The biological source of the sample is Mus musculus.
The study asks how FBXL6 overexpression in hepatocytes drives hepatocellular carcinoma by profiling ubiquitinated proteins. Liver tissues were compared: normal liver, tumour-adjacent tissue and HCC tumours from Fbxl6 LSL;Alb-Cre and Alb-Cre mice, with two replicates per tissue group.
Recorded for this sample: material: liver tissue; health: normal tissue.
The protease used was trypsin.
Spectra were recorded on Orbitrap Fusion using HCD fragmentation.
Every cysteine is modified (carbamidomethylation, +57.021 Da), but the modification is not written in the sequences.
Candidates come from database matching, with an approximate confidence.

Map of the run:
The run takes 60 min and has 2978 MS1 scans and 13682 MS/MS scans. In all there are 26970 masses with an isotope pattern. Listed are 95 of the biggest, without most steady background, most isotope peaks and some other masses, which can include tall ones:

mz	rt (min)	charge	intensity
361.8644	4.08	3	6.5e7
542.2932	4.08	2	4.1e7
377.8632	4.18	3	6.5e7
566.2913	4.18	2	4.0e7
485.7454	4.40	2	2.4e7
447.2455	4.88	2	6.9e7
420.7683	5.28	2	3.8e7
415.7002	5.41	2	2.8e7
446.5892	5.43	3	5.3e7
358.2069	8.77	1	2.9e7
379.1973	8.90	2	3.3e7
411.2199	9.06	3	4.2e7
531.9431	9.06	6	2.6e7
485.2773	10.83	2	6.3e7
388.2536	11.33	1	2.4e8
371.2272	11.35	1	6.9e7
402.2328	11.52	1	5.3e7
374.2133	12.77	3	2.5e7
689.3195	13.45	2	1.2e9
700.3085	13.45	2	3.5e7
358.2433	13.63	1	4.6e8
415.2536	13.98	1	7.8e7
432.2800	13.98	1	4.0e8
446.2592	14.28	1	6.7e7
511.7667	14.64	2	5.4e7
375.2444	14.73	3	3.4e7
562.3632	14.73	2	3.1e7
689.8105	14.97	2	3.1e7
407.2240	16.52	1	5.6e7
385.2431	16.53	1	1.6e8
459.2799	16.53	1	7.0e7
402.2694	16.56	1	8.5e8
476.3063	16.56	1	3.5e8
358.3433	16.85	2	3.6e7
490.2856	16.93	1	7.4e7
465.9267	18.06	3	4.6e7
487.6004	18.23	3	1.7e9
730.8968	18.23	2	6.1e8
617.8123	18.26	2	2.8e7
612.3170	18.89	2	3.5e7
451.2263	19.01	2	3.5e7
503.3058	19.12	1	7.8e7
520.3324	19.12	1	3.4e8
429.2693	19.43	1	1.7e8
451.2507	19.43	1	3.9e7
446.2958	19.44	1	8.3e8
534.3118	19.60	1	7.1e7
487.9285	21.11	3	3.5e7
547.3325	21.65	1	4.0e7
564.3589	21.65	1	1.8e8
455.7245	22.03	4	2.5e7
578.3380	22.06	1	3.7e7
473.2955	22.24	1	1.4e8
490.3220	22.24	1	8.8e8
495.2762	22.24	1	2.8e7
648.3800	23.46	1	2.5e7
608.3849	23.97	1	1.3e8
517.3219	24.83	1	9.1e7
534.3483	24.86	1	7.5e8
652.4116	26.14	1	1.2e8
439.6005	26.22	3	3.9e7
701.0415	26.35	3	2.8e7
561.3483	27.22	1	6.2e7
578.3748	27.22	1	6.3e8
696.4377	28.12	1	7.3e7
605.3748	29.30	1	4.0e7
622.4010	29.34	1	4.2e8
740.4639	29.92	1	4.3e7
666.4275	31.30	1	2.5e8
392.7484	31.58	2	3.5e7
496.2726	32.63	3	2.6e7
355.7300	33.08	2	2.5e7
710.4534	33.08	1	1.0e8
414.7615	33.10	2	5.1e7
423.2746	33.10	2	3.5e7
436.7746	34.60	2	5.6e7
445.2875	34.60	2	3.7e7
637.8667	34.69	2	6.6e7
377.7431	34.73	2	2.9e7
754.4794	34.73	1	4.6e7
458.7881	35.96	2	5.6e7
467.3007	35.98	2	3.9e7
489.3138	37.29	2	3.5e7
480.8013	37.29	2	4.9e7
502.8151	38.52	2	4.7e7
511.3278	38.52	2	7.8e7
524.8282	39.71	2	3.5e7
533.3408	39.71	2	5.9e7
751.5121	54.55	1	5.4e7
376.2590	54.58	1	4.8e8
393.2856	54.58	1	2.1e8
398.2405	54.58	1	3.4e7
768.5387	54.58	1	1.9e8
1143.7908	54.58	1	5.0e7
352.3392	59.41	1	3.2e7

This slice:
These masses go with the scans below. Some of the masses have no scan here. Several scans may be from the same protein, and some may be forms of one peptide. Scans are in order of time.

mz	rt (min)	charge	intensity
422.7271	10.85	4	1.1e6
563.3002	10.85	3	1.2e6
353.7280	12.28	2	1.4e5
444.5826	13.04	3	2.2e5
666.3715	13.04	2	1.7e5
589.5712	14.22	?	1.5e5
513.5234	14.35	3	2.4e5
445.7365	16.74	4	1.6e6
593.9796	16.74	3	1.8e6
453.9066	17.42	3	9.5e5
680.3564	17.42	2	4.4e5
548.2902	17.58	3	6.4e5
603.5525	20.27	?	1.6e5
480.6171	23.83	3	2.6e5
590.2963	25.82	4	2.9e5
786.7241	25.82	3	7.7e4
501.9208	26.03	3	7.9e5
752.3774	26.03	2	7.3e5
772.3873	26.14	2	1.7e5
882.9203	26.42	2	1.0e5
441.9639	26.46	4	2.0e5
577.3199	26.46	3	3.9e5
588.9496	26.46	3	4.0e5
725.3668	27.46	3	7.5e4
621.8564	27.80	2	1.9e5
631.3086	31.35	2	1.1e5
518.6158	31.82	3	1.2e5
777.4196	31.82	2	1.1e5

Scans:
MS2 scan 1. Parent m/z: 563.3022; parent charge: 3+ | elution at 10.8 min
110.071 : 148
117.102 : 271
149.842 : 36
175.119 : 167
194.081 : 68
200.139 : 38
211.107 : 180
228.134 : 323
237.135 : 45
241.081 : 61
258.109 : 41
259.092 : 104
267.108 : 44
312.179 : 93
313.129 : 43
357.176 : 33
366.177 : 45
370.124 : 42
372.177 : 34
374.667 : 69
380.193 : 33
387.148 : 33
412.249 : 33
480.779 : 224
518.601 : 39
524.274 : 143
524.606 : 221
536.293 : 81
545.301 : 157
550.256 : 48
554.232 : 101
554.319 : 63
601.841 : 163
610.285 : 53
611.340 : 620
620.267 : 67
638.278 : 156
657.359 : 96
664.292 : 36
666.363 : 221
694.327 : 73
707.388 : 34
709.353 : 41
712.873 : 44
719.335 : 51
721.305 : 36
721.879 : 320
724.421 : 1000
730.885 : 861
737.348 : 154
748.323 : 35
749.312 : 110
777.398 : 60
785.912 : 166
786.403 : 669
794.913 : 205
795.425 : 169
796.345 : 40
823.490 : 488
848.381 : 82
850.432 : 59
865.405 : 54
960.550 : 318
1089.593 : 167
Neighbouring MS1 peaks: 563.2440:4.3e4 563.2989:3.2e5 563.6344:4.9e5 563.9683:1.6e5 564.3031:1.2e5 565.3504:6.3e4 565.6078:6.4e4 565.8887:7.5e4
Interpretation: VQEEIEHVIGK(gg)HR (99%)
Source protein: Cytochrome P450 2C37 (Cyp2c37, P56654) (or a close relative)
Ions assigned:
* 110.071 = H immonium
* 175.119 = y1
* 200.139 = a2
* 211.107 = b2-NH3
* 228.134 = b2
* 237.135 = int. HV
* 241.081 = int. EE-H2O
* 258.109 = int. QE
* 259.092 = int. EE
* 267.108 = int. EH
* 312.179 = y2
* 357.176 = b3
* 366.177 = int. EHV
* 372.177 = int. EEI
* 380.193 = int. IEH
* 387.148 = int. QEE
* 412.249 = y6++
* 480.779 = y7++
* 536.293 = y8-H2O++
* 545.301 = y8++
* 554.319 = y3
* 601.841 = y9++
* 611.340 = y4
* 657.359 = y10-H2O++
* 666.363 = y10++
* 721.879 = y11-H2O++
* 724.421 = y5
* 730.885 = y11++
* 785.912 = y12-H2O++
* 786.403 = y12-NH3++
* 794.913 = y12++
* 823.490 = y6
* 848.381 = b7-NH3
* 865.405 = b7
* 960.550 = y7
* 1089.593 = y8

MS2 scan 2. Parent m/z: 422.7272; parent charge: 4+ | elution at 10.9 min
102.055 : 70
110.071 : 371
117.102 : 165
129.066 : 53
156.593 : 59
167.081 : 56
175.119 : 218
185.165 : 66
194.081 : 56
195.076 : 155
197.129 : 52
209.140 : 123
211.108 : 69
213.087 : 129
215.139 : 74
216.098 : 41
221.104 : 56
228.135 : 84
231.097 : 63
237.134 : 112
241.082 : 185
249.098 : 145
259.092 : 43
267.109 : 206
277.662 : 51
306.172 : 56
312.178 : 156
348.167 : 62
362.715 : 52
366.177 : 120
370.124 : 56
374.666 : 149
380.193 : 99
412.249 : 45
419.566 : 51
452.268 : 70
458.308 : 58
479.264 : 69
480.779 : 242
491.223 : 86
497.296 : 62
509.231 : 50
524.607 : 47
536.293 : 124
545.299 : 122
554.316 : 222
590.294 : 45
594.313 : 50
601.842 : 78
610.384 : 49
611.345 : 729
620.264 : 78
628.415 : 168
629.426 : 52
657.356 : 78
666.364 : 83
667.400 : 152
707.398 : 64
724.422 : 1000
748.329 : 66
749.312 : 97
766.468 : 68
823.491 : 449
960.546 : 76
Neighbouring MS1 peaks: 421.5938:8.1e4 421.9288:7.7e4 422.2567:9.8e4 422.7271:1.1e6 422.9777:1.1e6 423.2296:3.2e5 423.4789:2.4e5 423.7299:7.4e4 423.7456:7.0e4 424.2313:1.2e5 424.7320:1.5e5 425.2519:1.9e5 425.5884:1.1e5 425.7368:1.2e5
Same neutral mass as scan 1, in a different charge state and at about the same time. Recurring here: that scan's y5, y6, y6++, y7, y7++, y8++, y9++ and y10++.
Interpretation: VQEEIEHVIGK(gg)HR (99%)
Source protein: Cytochrome P450 2C37 (Cyp2c37, P56654) (or a close relative)
Ions assigned:
* 102.055 = E immonium
* 110.071 = H immonium
* 156.593 = y2++
* 175.119 = y1
* 209.140 = int. HV-CO
* 211.108 = b2-NH3
* 228.135 = b2
* 231.097 = int. EE-CO
* 237.134 = int. HV
* 241.082 = int. EE-H2O
* 249.098 = int. EH-H2O
* 259.092 = int. EE
* 267.109 = int. EH
* 277.662 = y3++
* 306.172 = y4++
* 312.178 = y2
* 348.167 = int. EHV-H2O
* 362.715 = y5++
* 366.177 = int. EHV
* 380.193 = int. IEH
* 412.249 = y6++
* 479.264 = int. IEHV
* 480.779 = y7++
* 536.293 = y8-H2O++
* 545.299 = y8++
* 554.316 = y3
* 594.313 = y4-NH3
* 601.842 = y9++
* 657.356 = y10-H2O++
* 666.364 = y10++
* 707.398 = y5-NH3
* 724.422 = y5
* 823.491 = y6
* 960.546 = y7

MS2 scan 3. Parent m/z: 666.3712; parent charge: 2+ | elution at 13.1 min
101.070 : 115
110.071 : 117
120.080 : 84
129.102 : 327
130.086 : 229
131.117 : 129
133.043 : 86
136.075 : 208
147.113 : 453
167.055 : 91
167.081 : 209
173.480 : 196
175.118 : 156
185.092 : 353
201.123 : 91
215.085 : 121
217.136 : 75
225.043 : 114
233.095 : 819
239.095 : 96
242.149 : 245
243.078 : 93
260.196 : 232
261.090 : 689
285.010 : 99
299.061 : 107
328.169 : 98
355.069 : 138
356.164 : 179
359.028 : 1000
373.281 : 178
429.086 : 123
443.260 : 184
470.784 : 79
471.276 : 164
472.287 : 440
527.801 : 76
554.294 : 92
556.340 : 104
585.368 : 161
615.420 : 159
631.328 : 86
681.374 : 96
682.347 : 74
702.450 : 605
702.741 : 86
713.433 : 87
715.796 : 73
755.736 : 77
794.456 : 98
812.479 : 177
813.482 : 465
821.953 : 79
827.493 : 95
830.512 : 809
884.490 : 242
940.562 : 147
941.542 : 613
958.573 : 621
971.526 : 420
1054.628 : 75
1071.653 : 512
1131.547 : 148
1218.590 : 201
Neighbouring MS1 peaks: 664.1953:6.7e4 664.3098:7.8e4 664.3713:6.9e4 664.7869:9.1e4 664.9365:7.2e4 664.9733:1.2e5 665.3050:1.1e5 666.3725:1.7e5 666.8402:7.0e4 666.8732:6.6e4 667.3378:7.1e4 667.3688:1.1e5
Interpretation: EMLQQSK(gg)ILK (99%)
Source protein: Heat shock protein HSP 90-beta (Hsp90ab1, P11499) (or a close relative)
Ions assigned:
* 101.070 = Q immonium
* 129.102 = y1-H2O
* 130.086 = y1-NH3
* 147.113 = y1
* 233.095 = a2
* 242.149 = int. LQ
* 243.078 = b2-H2O
* 260.196 = y2
* 261.090 = b2
* 356.164 = b3-H2O
* 373.281 = y3
* 443.260 = int. SK(gg)I
* 470.784 = y7-H2O++
* 471.276 = y7-NH3++
* 615.420 = y4
* 702.450 = y5
* 813.482 = y6-NH3
* 830.512 = y6
* 940.562 = y7-H2O
* 941.542 = y7-NH3
* 958.573 = y7
* 1054.628 = y8-NH3
* 1071.653 = y8

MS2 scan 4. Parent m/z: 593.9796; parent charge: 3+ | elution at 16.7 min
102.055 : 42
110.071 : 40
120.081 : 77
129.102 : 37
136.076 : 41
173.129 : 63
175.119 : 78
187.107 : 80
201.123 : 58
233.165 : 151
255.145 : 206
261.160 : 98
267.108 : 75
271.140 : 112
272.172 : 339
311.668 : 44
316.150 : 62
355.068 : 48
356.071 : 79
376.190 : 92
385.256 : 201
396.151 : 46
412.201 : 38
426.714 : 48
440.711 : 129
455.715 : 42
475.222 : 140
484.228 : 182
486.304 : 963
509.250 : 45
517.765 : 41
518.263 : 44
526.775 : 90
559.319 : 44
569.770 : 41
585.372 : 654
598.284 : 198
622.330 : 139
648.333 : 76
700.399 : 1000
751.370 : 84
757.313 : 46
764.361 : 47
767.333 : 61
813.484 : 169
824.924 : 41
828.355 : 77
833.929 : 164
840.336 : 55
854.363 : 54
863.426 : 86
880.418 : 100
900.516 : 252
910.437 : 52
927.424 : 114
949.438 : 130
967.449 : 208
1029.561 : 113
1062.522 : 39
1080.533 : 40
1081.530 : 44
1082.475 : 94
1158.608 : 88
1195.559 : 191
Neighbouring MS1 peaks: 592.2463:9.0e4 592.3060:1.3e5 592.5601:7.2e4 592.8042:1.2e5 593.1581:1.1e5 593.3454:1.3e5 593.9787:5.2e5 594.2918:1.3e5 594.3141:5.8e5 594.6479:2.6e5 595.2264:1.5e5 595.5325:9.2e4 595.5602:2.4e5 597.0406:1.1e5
Interpretation: IK(gg)EHEESLDVTIPR (99%)
Source protein: Cytochrome P450 2C37 (Cyp2c37, P56654) (or a close relative)
Ions assigned:
* 102.055 = E immonium
* 110.071 = H immonium
* 173.129 = int. SL-CO
* 175.119 = y1
* 201.123 = int. SL
* 255.145 = y2-NH3
* 267.108 = int. EH
* 272.172 = y2
* 311.668 = b4++
* 316.150 = int. SLD
* 376.190 = b5++
* 385.256 = y3
* 396.151 = int. EHE
* 440.711 = b6++
* 475.222 = b7-H2O++
* 484.228 = b7++
* 486.304 = y4
* 509.250 = int. K(gg)EH
* 585.372 = y5
* 598.284 = b9++
* 622.330 = b4
* 648.333 = y11++
* 700.399 = y6
* 751.370 = b5
* 813.484 = y7
* 824.924 = y13-H2O++
* 833.929 = y13++
* 880.418 = b6
* 900.516 = y8
* 949.438 = b7-H2O
* 967.449 = b7
* 1029.561 = y9
* 1062.522 = b8-H2O
* 1080.533 = b8
* 1081.530 = b8 iso1
* 1158.608 = y10
* 1195.559 = b9

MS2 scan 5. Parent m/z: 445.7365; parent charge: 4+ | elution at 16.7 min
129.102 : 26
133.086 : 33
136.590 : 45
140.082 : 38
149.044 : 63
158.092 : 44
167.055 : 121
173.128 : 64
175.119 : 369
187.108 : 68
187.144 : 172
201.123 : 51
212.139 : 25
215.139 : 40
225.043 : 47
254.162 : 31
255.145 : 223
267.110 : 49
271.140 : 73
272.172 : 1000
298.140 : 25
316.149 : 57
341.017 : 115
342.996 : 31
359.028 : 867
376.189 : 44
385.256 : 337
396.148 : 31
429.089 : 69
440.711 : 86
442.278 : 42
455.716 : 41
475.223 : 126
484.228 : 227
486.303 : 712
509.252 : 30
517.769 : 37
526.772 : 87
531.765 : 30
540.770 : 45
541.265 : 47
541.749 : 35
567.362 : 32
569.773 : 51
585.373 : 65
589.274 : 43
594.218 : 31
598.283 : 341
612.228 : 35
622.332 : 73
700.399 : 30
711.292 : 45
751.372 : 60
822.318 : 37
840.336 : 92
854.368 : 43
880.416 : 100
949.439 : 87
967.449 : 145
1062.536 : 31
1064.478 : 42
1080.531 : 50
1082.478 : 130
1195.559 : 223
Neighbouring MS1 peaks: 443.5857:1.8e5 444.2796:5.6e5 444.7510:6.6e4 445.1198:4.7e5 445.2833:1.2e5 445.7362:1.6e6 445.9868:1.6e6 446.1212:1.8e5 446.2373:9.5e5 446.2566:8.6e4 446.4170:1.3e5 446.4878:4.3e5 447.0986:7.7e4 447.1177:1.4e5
The same neutral mass as scan 4, at another charge and at about the same time. Shared peaks include that scan's b9, b9++, y1, y2, y3, y4, y5 and y6.
Interpretation: IK(gg)EHEESLDVTIPR (99%)
Source protein: Cytochrome P450 2C37 (Cyp2c37, P56654) (or a close relative)
Ions assigned:
* 136.590 = y2++
* 158.092 = y1-NH3
* 173.128 = int. SL-CO
* 175.119 = y1
* 187.144 = int. TI-CO
* 201.123 = int. SL
* 215.139 = int. TI
* 254.162 = y2-H2O
* 255.145 = y2-NH3
* 267.110 = int. EH
* 272.172 = y2
* 298.140 = int. SLD-H2O
* 316.149 = int. SLD
* 376.189 = b5++
* 385.256 = y3
* 440.711 = b6++
* 475.223 = b7-H2O++
* 484.228 = b7++
* 486.303 = y4
* 531.765 = b8-H2O++
* 540.770 = b8++
* 567.362 = y5-H2O
* 585.373 = y5
* 589.274 = b9-H2O++
* 598.283 = b9++
* 622.332 = b4
* 700.399 = y6
* 751.372 = b5
* 880.416 = b6
* 949.439 = b7-H2O
* 967.449 = b7
* 1080.531 = b8
* 1195.559 = b9

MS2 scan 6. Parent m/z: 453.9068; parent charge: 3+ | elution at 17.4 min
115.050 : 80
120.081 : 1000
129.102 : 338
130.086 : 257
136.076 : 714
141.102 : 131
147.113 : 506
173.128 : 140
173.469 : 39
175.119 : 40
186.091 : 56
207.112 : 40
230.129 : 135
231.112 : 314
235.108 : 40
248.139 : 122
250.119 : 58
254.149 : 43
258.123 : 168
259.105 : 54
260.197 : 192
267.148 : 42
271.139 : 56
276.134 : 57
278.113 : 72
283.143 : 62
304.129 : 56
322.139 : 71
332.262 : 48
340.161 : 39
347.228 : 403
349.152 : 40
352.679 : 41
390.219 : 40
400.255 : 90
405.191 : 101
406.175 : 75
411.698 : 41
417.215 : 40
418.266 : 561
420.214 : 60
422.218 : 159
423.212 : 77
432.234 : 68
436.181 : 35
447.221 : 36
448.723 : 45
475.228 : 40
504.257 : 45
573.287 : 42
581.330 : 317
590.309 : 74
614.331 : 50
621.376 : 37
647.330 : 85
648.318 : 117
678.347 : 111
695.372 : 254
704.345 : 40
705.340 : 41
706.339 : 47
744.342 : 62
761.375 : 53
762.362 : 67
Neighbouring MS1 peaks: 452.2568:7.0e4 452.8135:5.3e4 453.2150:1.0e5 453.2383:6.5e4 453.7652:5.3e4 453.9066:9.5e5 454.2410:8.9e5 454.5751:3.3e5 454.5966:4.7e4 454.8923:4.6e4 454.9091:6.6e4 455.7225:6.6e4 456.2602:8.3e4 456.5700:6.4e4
Interpretation: QFFK(gg)NYASIK (99%)
Source protein: Cytochrome P450 2C37 (Cyp2c37, P56654)
Ions assigned:
* 120.081 = F immonium
* 129.102 = y1-H2O
* 130.086 = y1-NH3
* 136.076 = Y immonium
* 147.113 = y1
* 207.112 = int. YA-CO
* 235.108 = int. YA
* 248.139 = a2
* 250.119 = int. NY-CO
* 258.123 = b2-H2O
* 259.105 = b2-NH3
* 260.197 = y2
* 276.134 = b2
* 278.113 = int. NY
* 304.129 = int. YAS-H2O
* 322.139 = int. YAS
* 347.228 = y3
* 349.152 = int. NYA
* 400.255 = y4-H2O
* 405.191 = b3-H2O
* 406.175 = b3-NH3
* 418.266 = y4
* 436.181 = int. NYAS
* 504.257 = int. FK(gg)N
* 581.330 = y5
* 647.330 = b4-H2O
* 648.318 = b4-NH3
* 678.347 = y6-NH3
* 695.372 = y6
* 761.375 = b5-H2O
* 762.362 = b5-NH3

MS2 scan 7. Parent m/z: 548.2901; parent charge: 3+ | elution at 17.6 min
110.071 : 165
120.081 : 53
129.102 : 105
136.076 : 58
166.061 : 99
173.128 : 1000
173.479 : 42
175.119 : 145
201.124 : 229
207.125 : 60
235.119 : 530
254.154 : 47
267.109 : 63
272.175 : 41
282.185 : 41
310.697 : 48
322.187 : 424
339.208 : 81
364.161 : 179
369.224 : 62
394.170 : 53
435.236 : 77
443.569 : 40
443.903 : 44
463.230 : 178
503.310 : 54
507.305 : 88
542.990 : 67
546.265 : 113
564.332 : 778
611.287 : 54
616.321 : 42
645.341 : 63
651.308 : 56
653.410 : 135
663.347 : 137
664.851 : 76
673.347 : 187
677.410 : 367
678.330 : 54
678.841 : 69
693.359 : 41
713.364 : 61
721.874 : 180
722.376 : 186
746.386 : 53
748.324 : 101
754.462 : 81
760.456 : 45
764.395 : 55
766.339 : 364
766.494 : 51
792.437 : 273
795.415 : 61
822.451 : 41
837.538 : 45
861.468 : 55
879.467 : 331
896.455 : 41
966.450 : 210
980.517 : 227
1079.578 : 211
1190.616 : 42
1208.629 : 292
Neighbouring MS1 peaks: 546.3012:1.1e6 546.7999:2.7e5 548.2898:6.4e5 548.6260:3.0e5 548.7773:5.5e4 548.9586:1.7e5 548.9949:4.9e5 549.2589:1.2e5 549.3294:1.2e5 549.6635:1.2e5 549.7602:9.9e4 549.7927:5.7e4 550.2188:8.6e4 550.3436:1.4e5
Interpretation: SLPHEVTSDIK(gg)FR (99%)
Source protein: Cytochrome P450 2C37 (Cyp2c37, P56654)
Ions assigned:
* 110.071 = H immonium
* 120.081 = F immonium
* 173.128 = a2
* 175.119 = y1
* 201.124 = b2
* 207.125 = int. PH-CO
* 235.119 = int. PH
* 267.109 = int. HE
* 322.187 = y2
* 339.208 = y4++
* 364.161 = int. PHE
* 435.236 = b4
* 463.230 = int. PHEV
* 546.265 = b5-H2O
* 564.332 = y3
* 645.341 = b6-H2O
* 651.308 = int. PHEVTS
* 663.347 = b6
* 673.347 = y10++
* 677.410 = y4
* 713.364 = y11-NH3++
* 721.874 = y11++
* 722.376 = y11++ iso1
* 746.386 = b7-H2O
* 764.395 = b7
* 792.437 = y5
* 879.467 = y6
* 966.450 = b9
* 980.517 = y7
* 1079.578 = y8
* 1190.616 = y9-H2O
* 1208.629 = y9

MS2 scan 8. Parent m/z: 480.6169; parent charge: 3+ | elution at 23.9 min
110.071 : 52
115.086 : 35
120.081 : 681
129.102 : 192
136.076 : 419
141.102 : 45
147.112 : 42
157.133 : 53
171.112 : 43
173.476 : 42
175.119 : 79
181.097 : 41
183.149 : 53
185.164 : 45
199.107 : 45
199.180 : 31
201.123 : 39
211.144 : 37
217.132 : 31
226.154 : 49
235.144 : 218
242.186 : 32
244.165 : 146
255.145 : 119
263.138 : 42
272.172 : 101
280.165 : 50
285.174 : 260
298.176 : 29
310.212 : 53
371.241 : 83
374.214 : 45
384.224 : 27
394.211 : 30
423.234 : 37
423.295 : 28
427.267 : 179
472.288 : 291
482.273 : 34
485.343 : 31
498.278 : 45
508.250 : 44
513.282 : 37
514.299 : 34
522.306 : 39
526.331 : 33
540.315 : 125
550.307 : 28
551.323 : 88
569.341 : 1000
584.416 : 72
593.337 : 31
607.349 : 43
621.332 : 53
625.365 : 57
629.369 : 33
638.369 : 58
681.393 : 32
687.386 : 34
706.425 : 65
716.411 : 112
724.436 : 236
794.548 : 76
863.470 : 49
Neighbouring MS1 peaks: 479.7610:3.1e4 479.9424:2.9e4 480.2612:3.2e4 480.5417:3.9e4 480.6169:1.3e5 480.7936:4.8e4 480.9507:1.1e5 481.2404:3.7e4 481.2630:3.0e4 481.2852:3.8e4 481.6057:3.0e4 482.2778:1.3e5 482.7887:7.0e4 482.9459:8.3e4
Interpretation: ALK(gg)PTVFPTVPR (99%)
Source protein: Long-chain-fatty-acid--CoA ligase 5 (Acsl5, Q8JZR0)
Ions assigned:
* 120.081 = F immonium
* 157.133 = a2
* 171.112 = int. PT-CO
* 175.119 = y1
* 181.097 = int. PT-H2O
* 199.107 = int. PT
* 201.123 = int. TV
* 255.145 = y2-NH3
* 272.172 = y2
* 280.165 = int. PTV-H2O
* 285.174 = y5++
* 298.176 = int. PTV
* 371.241 = y3
* 427.267 = b3
* 472.288 = y4
* 540.315 = int. K(gg)PTV
* 569.341 = y5
* 625.365 = b5
* 706.425 = b6-H2O
* 716.411 = y6
* 724.436 = b6

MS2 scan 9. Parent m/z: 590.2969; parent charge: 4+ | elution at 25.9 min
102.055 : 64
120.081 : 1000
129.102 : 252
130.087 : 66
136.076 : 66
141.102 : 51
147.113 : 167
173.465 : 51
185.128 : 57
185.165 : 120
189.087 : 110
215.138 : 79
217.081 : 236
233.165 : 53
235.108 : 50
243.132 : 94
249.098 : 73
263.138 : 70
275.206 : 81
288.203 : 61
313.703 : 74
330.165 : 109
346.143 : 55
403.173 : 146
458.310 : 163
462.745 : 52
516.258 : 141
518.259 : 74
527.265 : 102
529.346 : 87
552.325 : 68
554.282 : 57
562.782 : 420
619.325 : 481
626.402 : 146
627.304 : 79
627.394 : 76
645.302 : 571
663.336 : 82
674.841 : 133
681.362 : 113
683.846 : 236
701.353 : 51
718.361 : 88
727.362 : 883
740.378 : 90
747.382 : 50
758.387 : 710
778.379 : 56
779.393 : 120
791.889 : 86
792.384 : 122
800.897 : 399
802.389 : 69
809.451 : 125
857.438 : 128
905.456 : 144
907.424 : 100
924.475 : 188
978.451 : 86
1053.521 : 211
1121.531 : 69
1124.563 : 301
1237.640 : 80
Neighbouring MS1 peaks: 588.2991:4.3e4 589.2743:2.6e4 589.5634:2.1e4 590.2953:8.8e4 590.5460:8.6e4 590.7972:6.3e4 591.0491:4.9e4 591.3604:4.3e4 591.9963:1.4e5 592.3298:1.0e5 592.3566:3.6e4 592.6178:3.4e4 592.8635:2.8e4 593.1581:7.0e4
Interpretation: K(gg)CLELFSELAEDKENYKK (99%)
Source protein: Heat shock protein HSP 90-beta (Hsp90ab1, P11499)
Ions assigned:
* 102.055 = E immonium
* 120.081 = F immonium
* 129.102 = y1-H2O
* 130.087 = y1-NH3
* 136.076 = Y immonium
* 147.113 = y1
* 185.128 = int. LA
* 189.087 = int. SE-CO
* 215.138 = int. LE-CO
* 217.081 = int. SE
* 235.108 = int. FS
* 243.132 = int. LE
* 275.206 = y2
* 330.165 = int. SEL
* 403.173 = b2
* 462.745 = y7++
* 516.258 = b3
* 518.259 = y8-H2O++
* 527.265 = y8++
* 562.782 = y9++
* 619.325 = y10++
* 645.302 = b4
* 674.841 = y11-H2O++
* 681.362 = y5
* 683.846 = y11++
* 718.361 = y12-H2O++
* 727.362 = y12++
* 740.378 = b5-H2O
* 758.387 = b5
* 791.889 = y13-H2O++
* 792.384 = y13-NH3++
* 800.897 = y13++
* 809.451 = y6
* 857.438 = y14++
* 905.456 = b6
* 924.475 = y7
* 1053.521 = y8
* 1121.531 = b8
* 1124.563 = y9
* 1237.640 = y10

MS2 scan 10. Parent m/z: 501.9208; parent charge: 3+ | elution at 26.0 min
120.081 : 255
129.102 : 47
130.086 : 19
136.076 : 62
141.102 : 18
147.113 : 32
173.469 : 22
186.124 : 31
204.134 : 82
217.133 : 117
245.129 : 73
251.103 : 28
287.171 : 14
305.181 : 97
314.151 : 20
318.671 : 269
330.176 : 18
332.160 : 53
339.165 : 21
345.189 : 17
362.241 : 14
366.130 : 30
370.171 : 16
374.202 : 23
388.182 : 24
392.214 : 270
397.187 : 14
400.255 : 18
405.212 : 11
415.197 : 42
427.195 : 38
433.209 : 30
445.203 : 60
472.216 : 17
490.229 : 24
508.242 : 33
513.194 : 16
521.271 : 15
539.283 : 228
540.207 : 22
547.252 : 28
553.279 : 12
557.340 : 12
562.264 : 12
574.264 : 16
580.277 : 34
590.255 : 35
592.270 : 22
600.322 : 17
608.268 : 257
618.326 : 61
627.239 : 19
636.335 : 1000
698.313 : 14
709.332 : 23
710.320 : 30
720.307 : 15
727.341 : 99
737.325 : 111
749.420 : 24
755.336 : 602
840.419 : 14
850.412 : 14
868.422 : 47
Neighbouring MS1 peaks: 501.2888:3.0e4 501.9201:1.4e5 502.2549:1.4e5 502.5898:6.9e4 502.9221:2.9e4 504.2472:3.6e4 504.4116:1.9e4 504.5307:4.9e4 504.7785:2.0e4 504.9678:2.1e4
Interpretation: K(gg)SDYFIPFSTGK (99%)
Source protein: Cytochrome P450 2C37 (Cyp2c37, P56654)
Ions assigned:
* 120.081 = F immonium
* 129.102 = y1-H2O
* 130.086 = y1-NH3
* 136.076 = Y immonium
* 147.113 = y1
* 186.124 = y2-H2O
* 204.134 = y2
* 217.133 = int. PF-CO
* 245.129 = int. PF
* 287.171 = y3-H2O
* 305.181 = y3
* 314.151 = int. PFS-H2O
* 318.671 = y6++
* 330.176 = b2
* 332.160 = int. PFS
* 366.130 = int. SDY
* 374.202 = y4-H2O
* 392.214 = y4
* 427.195 = b3-H2O
* 433.209 = int. PFST
* 445.203 = b3
* 490.229 = int. PFSTG
* 513.194 = int. SDYF
* 521.271 = y5-H2O
* 539.283 = y5
* 580.277 = a4
* 590.255 = b4-H2O
* 608.268 = b4
* 618.326 = y6-H2O
* 636.335 = y6
* 727.341 = a5
* 737.325 = b5-H2O
* 749.420 = y7
* 755.336 = b5
* 840.419 = a6
* 850.412 = b6-H2O
* 868.422 = b6

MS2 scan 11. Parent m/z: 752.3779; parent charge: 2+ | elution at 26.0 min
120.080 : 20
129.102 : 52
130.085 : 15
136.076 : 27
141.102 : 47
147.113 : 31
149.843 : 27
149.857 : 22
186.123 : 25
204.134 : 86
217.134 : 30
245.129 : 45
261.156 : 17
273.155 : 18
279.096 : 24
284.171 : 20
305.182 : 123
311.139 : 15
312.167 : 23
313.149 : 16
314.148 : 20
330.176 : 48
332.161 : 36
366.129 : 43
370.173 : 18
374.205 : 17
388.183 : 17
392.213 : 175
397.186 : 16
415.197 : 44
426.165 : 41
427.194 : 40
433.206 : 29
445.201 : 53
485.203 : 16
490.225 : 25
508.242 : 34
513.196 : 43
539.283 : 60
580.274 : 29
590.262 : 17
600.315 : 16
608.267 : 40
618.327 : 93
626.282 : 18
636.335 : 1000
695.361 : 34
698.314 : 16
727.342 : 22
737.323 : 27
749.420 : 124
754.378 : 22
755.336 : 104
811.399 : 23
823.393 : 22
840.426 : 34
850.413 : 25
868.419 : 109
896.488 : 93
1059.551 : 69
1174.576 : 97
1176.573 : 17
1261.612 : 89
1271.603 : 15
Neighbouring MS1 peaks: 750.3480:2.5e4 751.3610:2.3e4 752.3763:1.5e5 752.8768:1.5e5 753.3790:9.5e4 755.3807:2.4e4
Same neutral mass as scan 10, in a different charge state and at about the same time. Recurring here: that scan's b6, y1, y2, y3, y4, y5, y6 and y7.
Interpretation: K(gg)SDYFIPFSTGK (99%)
Source protein: Cytochrome P450 2C37 (Cyp2c37, P56654)
Ions assigned:
* 120.080 = F immonium
* 129.102 = y1-H2O
* 130.085 = y1-NH3
* 136.076 = Y immonium
* 147.113 = y1
* 186.123 = y2-H2O
* 204.134 = y2
* 217.134 = int. PF-CO
* 245.129 = int. PF
* 279.096 = int. DY
* 305.182 = y3
* 311.139 = int. YF
* 312.167 = b2-H2O
* 313.149 = b2-NH3
* 314.148 = int. PFS-H2O
* 330.176 = b2
* 332.161 = int. PFS
* 366.129 = int. SDY
* 374.205 = y4-H2O
* 392.213 = y4
* 426.165 = int. DYF
* 427.194 = b3-H2O
* 433.206 = int. PFST
* 445.201 = b3
* 513.196 = int. SDYF
* 539.283 = y5
* 580.274 = a4
* 590.262 = b4-H2O
* 608.267 = b4
* 618.327 = y6-H2O
* 636.335 = y6
* 727.342 = a5
* 737.323 = b5-H2O
* 749.420 = y7
* 755.336 = b5
* 840.426 = a6
* 850.413 = b6-H2O
* 868.419 = b6
* 896.488 = y8
* 1059.551 = y9
* 1174.576 = y10
* 1261.612 = y11

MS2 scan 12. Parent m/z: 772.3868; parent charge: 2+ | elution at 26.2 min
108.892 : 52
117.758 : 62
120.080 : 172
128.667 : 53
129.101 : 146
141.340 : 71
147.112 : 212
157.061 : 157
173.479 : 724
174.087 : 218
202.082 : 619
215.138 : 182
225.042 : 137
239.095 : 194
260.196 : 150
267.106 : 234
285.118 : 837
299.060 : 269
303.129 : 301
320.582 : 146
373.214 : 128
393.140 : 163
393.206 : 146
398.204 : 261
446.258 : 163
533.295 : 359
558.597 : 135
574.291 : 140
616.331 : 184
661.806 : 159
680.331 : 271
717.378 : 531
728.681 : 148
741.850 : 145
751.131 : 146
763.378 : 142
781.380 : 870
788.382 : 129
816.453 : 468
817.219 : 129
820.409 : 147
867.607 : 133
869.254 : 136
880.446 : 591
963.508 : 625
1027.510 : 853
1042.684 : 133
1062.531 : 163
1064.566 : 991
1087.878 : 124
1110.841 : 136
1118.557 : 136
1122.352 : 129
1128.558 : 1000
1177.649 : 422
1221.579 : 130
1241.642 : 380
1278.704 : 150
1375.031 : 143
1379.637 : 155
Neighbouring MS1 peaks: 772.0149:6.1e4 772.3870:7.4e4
Interpretation: NSTLTFVTM(ox)SGELK (99%)
Source protein: Phenazine biosynthesis-like domain-containing protein 2 (Pbld2, Q9CXN7) (or a close relative)
Ions assigned:
* 120.080 = F immonium
* 129.101 = y1-H2O
* 147.112 = y1
* 174.087 = a2
* 202.082 = b2
* 215.138 = int. TL
* 260.196 = y2
* 285.118 = b3-H2O
* 303.129 = b3
* 398.204 = b4-H2O
* 446.258 = y4
* 533.295 = y5
* 616.331 = y6-CH4SO
* 680.331 = y6
* 717.378 = y7-CH4SO
* 763.378 = parent-H2O++
* 781.380 = y7
* 880.446 = y8
* 963.508 = y9-CH4SO
* 1027.510 = y9
* 1064.566 = y10-CH4SO
* 1128.558 = y10
* 1177.649 = y11-CH4SO
* 1241.642 = y11
* 1379.637 = b13-H2O

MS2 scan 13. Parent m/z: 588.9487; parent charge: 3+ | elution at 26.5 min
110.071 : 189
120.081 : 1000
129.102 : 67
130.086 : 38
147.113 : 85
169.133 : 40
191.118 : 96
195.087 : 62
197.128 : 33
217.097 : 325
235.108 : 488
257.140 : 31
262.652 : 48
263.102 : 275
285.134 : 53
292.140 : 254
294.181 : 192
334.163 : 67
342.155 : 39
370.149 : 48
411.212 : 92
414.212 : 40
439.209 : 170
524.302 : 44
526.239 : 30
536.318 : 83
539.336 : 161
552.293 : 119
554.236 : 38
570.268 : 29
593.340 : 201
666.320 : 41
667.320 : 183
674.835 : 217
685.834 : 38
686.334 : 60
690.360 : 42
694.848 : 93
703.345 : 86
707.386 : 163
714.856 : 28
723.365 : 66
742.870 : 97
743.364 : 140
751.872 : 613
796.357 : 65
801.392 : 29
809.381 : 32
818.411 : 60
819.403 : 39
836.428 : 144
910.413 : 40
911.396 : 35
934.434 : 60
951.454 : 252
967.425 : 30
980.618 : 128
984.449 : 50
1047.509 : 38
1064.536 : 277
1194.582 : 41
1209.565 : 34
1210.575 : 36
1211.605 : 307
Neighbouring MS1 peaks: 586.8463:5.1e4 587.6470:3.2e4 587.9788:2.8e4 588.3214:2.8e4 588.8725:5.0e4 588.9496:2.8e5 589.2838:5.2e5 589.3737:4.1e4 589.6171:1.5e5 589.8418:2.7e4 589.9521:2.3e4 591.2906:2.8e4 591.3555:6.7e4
Interpretation: FDPGHFLDENGK(gg)FK (99%)
Source protein: Cytochrome P450 2C37 (Cyp2c37, P56654) (or a close relative)
Ions assigned:
* 110.071 = H immonium
* 120.081 = F immonium
* 129.102 = y1-H2O
* 130.086 = y1-NH3
* 147.113 = y1
* 195.087 = int. GH
* 235.108 = a2
* 257.140 = int. HF-CO
* 263.102 = b2
* 285.134 = int. HF
* 292.140 = int. PGH
* 294.181 = y2
* 342.155 = int. GHF
* 414.212 = int. NGK(gg)
* 439.209 = int. PGHF
* 526.239 = a5
* 536.318 = y3
* 552.293 = int. PGHFL
* 554.236 = b5
* 593.340 = y4
* 666.320 = y10-NH3++
* 667.320 = int. PGHFLD
* 674.835 = y10++
* 690.360 = y5-NH3
* 703.345 = y11++
* 707.386 = y5
* 742.870 = y12-H2O++
* 743.364 = y12-NH3++
* 751.872 = y12++
* 809.381 = y13++
* 818.411 = y6-H2O
* 819.403 = y6-NH3
* 836.428 = y6
* 911.396 = b8-H2O
* 934.434 = y7-NH3
* 951.454 = y7
* 1047.509 = y8-NH3
* 1064.536 = y8
* 1194.582 = y9-NH3
* 1211.605 = y9

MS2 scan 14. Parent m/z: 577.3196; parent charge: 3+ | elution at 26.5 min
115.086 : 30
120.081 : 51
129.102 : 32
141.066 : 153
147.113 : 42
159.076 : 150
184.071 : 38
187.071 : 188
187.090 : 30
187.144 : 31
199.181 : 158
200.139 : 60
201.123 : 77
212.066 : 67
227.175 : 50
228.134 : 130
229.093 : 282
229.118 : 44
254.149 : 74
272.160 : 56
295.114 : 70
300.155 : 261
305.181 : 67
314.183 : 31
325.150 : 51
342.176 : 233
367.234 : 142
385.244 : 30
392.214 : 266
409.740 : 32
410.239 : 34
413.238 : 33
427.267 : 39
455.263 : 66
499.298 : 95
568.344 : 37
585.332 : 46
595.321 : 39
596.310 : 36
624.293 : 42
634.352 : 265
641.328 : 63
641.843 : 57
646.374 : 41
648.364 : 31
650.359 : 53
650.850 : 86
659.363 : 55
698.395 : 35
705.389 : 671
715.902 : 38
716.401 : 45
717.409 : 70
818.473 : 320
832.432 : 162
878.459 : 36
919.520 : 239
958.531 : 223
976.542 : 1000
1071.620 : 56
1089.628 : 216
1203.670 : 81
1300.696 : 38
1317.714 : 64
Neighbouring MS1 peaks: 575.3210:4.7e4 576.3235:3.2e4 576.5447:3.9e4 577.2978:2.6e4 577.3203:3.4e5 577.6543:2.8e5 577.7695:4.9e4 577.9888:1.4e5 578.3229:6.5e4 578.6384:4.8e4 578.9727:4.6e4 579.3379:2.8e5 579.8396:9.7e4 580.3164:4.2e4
Interpretation: ADLINNLGTIAK(gg)SGTK (99%)
Source protein: Heat shock protein HSP 90-beta (Hsp90ab1, P11499) (or a close relative)
Ions assigned:
* 129.102 = y1-H2O
* 147.113 = y1
* 159.076 = a2
* 187.071 = b2
* 199.181 = int. LI-CO
* 200.139 = int. IN-CO
* 201.123 = int. DL-CO
* 227.175 = int. LI
* 228.134 = int. IN
* 229.093 = int. NN
* 229.118 = int. DL
* 272.160 = a3
* 300.155 = b3
* 305.181 = y3
* 314.183 = int. AK(gg)
* 342.176 = int. INN
* 385.244 = a4
* 392.214 = y4
* 409.740 = y7++
* 413.238 = b4
* 427.267 = int. IAK(gg)
* 455.263 = int. LINN
* 624.293 = b6-NH3
* 634.352 = y5
* 641.328 = b6
* 650.359 = y12-H2O++
* 650.850 = y12-NH3++
* 659.363 = y12++
* 705.389 = y6
* 715.902 = y13++
* 716.401 = y13++ iso1
* 818.473 = y7
* 919.520 = y8
* 958.531 = y9-H2O
* 976.542 = y9
* 1071.620 = y10-H2O
* 1089.628 = y10
* 1203.670 = y11
* 1300.696 = y12-NH3
* 1317.714 = y12

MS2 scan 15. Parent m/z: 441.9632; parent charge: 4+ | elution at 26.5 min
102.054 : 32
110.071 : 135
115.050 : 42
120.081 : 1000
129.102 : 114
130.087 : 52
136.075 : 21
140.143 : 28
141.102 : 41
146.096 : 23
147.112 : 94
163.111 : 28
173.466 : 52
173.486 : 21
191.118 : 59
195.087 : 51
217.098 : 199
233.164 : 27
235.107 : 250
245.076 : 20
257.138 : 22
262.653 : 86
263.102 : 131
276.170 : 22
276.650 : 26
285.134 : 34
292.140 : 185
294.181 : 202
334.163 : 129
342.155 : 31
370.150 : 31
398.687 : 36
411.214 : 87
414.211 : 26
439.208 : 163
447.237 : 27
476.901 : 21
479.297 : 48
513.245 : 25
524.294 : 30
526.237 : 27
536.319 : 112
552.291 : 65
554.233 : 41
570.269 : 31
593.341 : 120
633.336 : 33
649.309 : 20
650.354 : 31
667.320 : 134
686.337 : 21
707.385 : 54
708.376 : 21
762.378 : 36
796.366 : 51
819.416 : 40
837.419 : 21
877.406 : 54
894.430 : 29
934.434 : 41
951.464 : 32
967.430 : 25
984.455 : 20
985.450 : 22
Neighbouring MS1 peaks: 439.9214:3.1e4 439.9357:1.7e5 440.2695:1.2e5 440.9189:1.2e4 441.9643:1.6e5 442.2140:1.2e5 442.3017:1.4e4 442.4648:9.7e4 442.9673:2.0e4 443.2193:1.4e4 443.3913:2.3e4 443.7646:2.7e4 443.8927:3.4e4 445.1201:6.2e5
The same neutral mass as scan 13, in a different charge state and at about the same time. Shared peaks include scan 13's b2, b5, y1, y2, y3, y4, y5 and y7.
Interpretation: FDPGHFLDENGK(gg)FK (98%)
Source protein: Cytochrome P450 2C37 (Cyp2c37, P56654) (or a close relative)
Ions assigned:
* 102.054 = E immonium
* 110.071 = H immonium
* 120.081 = F immonium
* 129.102 = y1-H2O
* 130.087 = y1-NH3
* 147.112 = y1
* 195.087 = int. GH
* 235.107 = a2
* 245.076 = int. DE
* 257.138 = int. HF-CO
* 263.102 = b2
* 276.170 = y2-H2O
* 285.134 = int. HF
* 292.140 = int. PGH
* 294.181 = y2
* 342.155 = b6-H2O++
* 398.687 = b7-H2O++
* 414.211 = int. NGK(gg)
* 439.208 = int. PGHF
* 447.237 = int. GK(gg)F
* 513.245 = int. HFLD
* 526.237 = a5
* 536.319 = y3
* 552.291 = int. PGHFL
* 554.233 = b5
* 593.341 = y4
* 667.320 = int. PGHFLD
* 707.385 = y5
* 796.366 = b7-H2O
* 934.434 = y7-NH3
* 951.464 = y7

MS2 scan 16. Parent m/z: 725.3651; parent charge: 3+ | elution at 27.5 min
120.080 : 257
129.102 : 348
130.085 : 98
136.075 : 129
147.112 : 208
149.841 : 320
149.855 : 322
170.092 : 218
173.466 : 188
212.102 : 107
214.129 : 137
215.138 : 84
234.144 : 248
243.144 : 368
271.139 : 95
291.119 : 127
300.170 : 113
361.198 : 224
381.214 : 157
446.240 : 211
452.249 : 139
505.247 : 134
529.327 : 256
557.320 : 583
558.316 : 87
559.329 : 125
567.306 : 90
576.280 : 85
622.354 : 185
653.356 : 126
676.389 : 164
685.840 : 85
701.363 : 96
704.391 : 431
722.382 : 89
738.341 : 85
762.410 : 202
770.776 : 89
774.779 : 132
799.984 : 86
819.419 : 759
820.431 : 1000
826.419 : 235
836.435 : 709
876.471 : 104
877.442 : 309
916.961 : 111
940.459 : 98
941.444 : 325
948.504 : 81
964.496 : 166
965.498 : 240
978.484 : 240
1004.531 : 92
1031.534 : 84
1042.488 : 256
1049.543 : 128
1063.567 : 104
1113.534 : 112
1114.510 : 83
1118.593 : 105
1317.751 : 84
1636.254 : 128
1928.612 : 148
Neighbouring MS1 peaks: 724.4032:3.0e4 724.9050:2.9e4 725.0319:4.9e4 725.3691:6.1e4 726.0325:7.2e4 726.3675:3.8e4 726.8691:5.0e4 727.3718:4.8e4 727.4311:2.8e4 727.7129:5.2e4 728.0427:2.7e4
Interpretation: GRFPVFDK(gg)ATN(deam)GM(ox)GLAFSK (90%)
Source protein: Cytochrome P450 2C37 (Cyp2c37, P56654)
Ions assigned:
* 120.080 = F immonium
* 129.102 = y1-H2O
* 130.085 = y1-NH3
* 147.112 = y1
* 214.129 = b2
* 234.144 = y2
* 361.198 = b3
* 381.214 = y3
* 452.249 = y4
* 529.327 = a5
* 557.320 = b5
* 576.280 = int. FDK(gg)A
* 622.354 = y6
* 676.389 = a6
* 701.363 = int. PVFDK(gg)
* 704.391 = b6
* 819.419 = b7
* 826.419 = y8
* 877.442 = y9-CH4SO
* 941.444 = y9
* 978.484 = y10-CH4SO
* 1042.488 = y10
* 1113.534 = y11

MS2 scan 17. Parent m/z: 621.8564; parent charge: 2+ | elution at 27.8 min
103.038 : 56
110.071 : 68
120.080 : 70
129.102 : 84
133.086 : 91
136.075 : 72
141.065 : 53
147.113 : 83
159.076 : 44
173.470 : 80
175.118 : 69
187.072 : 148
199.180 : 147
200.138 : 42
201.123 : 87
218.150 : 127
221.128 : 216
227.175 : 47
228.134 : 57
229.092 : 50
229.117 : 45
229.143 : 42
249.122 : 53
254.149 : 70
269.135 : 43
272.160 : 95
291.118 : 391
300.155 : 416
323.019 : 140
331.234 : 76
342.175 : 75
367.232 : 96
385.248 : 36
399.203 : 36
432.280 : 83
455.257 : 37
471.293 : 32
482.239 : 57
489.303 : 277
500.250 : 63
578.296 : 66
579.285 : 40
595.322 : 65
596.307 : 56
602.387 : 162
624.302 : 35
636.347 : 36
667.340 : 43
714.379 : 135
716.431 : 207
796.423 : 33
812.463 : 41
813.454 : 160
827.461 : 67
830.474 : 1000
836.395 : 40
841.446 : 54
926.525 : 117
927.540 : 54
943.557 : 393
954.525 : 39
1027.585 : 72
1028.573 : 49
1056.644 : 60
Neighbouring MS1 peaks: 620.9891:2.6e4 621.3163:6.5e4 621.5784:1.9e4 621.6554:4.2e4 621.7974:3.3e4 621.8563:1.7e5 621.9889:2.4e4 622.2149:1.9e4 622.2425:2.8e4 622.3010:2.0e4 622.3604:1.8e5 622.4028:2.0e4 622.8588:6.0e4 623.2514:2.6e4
Against scan 14, this peptide measures about 487.24 Da lighter. The peaks in common include scan 14's b2, b3 and y1. Moved by the same mass: that scan's y6 to 218.150 (y2 here), y7 to 331.234 (y3 here), y8 to 432.280 (y4 here), y9 to 489.303 (y5 here), y10 to 602.387 (y6 here).
Interpretation: ADLINNLGTIAK (99%)
Source protein: Heat shock protein HSP 90-beta (Hsp90ab1, P11499) (or a close relative)
Ions assigned:
* 129.102 = y1-H2O
* 147.113 = y1
* 159.076 = a2
* 187.072 = b2
* 199.180 = int. LI-CO
* 200.138 = y2-H2O
* 201.123 = y2-NH3
* 218.150 = y2
* 227.175 = int. LI
* 228.134 = int. IN
* 229.092 = int. NN
* 229.117 = int. DL
* 272.160 = a3
* 300.155 = b3
* 331.234 = y3
* 342.175 = int. INN
* 432.280 = y4
* 471.293 = y5-H2O
* 489.303 = y5
* 602.387 = y6
* 624.302 = b6-NH3
* 716.431 = y7
* 812.463 = y8-H2O
* 813.454 = y8-NH3
* 830.474 = y8
* 926.525 = y9-NH3
* 943.557 = y9
* 1056.644 = y10

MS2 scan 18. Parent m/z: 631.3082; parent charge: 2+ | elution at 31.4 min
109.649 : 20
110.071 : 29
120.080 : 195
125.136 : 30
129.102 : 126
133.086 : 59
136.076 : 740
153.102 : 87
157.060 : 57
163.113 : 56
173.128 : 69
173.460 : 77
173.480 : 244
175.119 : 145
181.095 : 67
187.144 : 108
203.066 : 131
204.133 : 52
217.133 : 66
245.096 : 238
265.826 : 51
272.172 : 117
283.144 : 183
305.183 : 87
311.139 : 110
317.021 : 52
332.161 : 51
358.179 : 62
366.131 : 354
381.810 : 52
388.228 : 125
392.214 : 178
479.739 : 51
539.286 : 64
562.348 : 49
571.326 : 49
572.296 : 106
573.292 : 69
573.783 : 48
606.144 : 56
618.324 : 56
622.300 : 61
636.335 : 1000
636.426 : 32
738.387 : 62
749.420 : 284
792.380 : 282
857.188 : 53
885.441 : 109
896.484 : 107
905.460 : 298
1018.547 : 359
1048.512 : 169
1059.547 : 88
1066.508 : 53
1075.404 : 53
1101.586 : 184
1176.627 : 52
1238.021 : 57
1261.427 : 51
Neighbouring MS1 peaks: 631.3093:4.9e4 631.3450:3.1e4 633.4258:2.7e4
Against scan 10, the neutral mass is about 242.14 Da lighter. Shared peaks include that scan's y2, y3, y4, y5, y6 and y7. Shifted by that mass: that scan's b3 to 203.066 (b2 here), b4 to 366.131 (b3 here).
Interpretation: SDYFIPFSTGK (99%)
Source protein: Cytochrome P450 2C37 (Cyp2c37, P56654)
Ions assigned:
* 120.080 = F immonium
* 129.102 = y1-H2O
* 136.076 = Y immonium
* 203.066 = b2
* 204.133 = y2
* 283.144 = int. YF-CO
* 305.183 = y3
* 311.139 = int. YF
* 332.161 = int. PFS
* 366.131 = b3
* 392.214 = y4
* 539.286 = y5
* 618.324 = y6-H2O
* 622.300 = parent-H2O++
* 636.335 = y6
* 749.420 = y7
* 896.484 = y8
* 1059.547 = y9

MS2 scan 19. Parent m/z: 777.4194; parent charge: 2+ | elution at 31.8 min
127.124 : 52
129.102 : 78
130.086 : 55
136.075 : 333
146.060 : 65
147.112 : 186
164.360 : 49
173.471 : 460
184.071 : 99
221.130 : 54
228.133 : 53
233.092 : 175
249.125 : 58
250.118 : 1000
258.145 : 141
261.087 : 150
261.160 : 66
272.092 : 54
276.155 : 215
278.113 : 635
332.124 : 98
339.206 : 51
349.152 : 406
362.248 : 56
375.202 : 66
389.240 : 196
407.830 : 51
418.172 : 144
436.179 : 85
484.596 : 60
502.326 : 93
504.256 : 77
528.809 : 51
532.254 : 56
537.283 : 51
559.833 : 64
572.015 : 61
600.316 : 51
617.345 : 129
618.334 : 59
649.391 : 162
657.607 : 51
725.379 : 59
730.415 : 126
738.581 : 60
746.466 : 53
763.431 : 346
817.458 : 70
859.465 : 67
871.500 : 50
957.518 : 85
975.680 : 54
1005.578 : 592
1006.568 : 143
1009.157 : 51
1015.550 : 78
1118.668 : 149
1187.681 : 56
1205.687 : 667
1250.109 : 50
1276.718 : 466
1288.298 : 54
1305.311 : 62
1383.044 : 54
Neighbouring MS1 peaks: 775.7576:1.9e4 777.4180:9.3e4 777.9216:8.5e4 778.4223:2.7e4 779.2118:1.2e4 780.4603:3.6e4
Interpretation: NYASIK(gg)NFLLEK (99%)
Source protein: Cytochrome P450 2C37 (Cyp2c37, P56654)
Ions assigned:
* 129.102 = y1-H2O
* 130.086 = y1-NH3
* 136.075 = Y immonium
* 147.112 = y1
* 250.118 = a2
* 258.145 = y2-H2O
* 261.087 = b2-NH3
* 261.160 = int. FL
* 276.155 = y2
* 278.113 = b2
* 332.124 = b3-NH3
* 349.152 = b3
* 375.202 = int. NFL
* 389.240 = y3
* 418.172 = b4-H2O
* 436.179 = b4
* 502.326 = y4
* 504.256 = int. K(gg)NF
* 559.833 = y8++
* 649.391 = y5
* 763.431 = y6
* 1005.578 = y7
* 1118.668 = y8
* 1187.681 = y9-H2O
* 1205.687 = y9
* 1276.718 = y10

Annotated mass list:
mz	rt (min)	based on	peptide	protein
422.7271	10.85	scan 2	VQEEIEHVIGK(gg)HR	Cyp2c37 (or a close relative)
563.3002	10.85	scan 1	VQEEIEHVIGK(gg)HR	Cyp2c37 (or a close relative)
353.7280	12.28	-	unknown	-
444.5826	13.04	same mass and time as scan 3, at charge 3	EMLQQSK(gg)ILK	Hsp90ab1 (or a close relative)
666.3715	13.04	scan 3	EMLQQSK(gg)ILK	Hsp90ab1 (or a close relative)
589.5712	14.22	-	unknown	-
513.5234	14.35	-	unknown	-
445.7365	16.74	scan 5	IK(gg)EHEESLDVTIPR	Cyp2c37 (or a close relative)
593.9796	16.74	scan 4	IK(gg)EHEESLDVTIPR	Cyp2c37 (or a close relative)
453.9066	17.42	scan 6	QFFK(gg)NYASIK	Cyp2c37
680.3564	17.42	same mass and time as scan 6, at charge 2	QFFK(gg)NYASIK	Cyp2c37
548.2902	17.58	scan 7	SLPHEVTSDIK(gg)FR	Cyp2c37
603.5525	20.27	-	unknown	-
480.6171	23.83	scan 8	ALK(gg)PTVFPTVPR	Acsl5
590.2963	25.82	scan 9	K(gg)CLELFSELAEDKENYKK	Hsp90ab1
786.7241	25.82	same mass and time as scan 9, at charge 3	K(gg)CLELFSELAEDKENYKK	Hsp90ab1
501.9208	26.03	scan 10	K(gg)SDYFIPFSTGK	Cyp2c37
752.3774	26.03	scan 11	K(gg)SDYFIPFSTGK	Cyp2c37
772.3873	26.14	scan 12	NSTLTFVTM(ox)SGELK	Pbld2 (or a close relative)
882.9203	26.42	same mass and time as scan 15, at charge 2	FDPGHFLDENGK(gg)FK	Cyp2c37 (or a close relative)
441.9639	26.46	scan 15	FDPGHFLDENGK(gg)FK	Cyp2c37 (or a close relative)
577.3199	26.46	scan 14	ADLINNLGTIAK(gg)SGTK	Hsp90ab1 (or a close relative)
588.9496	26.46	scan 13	FDPGHFLDENGK(gg)FK	Cyp2c37 (or a close relative)
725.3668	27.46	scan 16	GRFPVFDK(gg)ATN(deam)GM(ox)GLAFSK	Cyp2c37
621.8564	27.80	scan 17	ADLINNLGTIAK	Hsp90ab1 (or a close relative)
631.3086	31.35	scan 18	SDYFIPFSTGK	Cyp2c37
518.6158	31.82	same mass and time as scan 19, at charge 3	NYASIK(gg)NFLLEK	Cyp2c37
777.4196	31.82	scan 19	NYASIK(gg)NFLLEK	Cyp2c37

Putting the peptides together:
- Scans 1, 2, 4, 5, 6, 7, 10, 11, 13, 15, 16, 18 and 19: 9 peptides of Cytochrome P450 2C37 (Cyp2c37, P56654). These scans cover residues 98-116, 232-261, 323-335, 365-377 and 407-432 of its 490 residues. 3 of the peptides could also come from a close relative.
- Scans 3, 9, 14 and 17: 4 peptides of Heat shock protein HSP 90-beta (Hsp90ab1, P11499). These scans cover residues 96-111, 393-402 and 411-428 of its 724 residues. 3 of the peptides could also come from a close relative.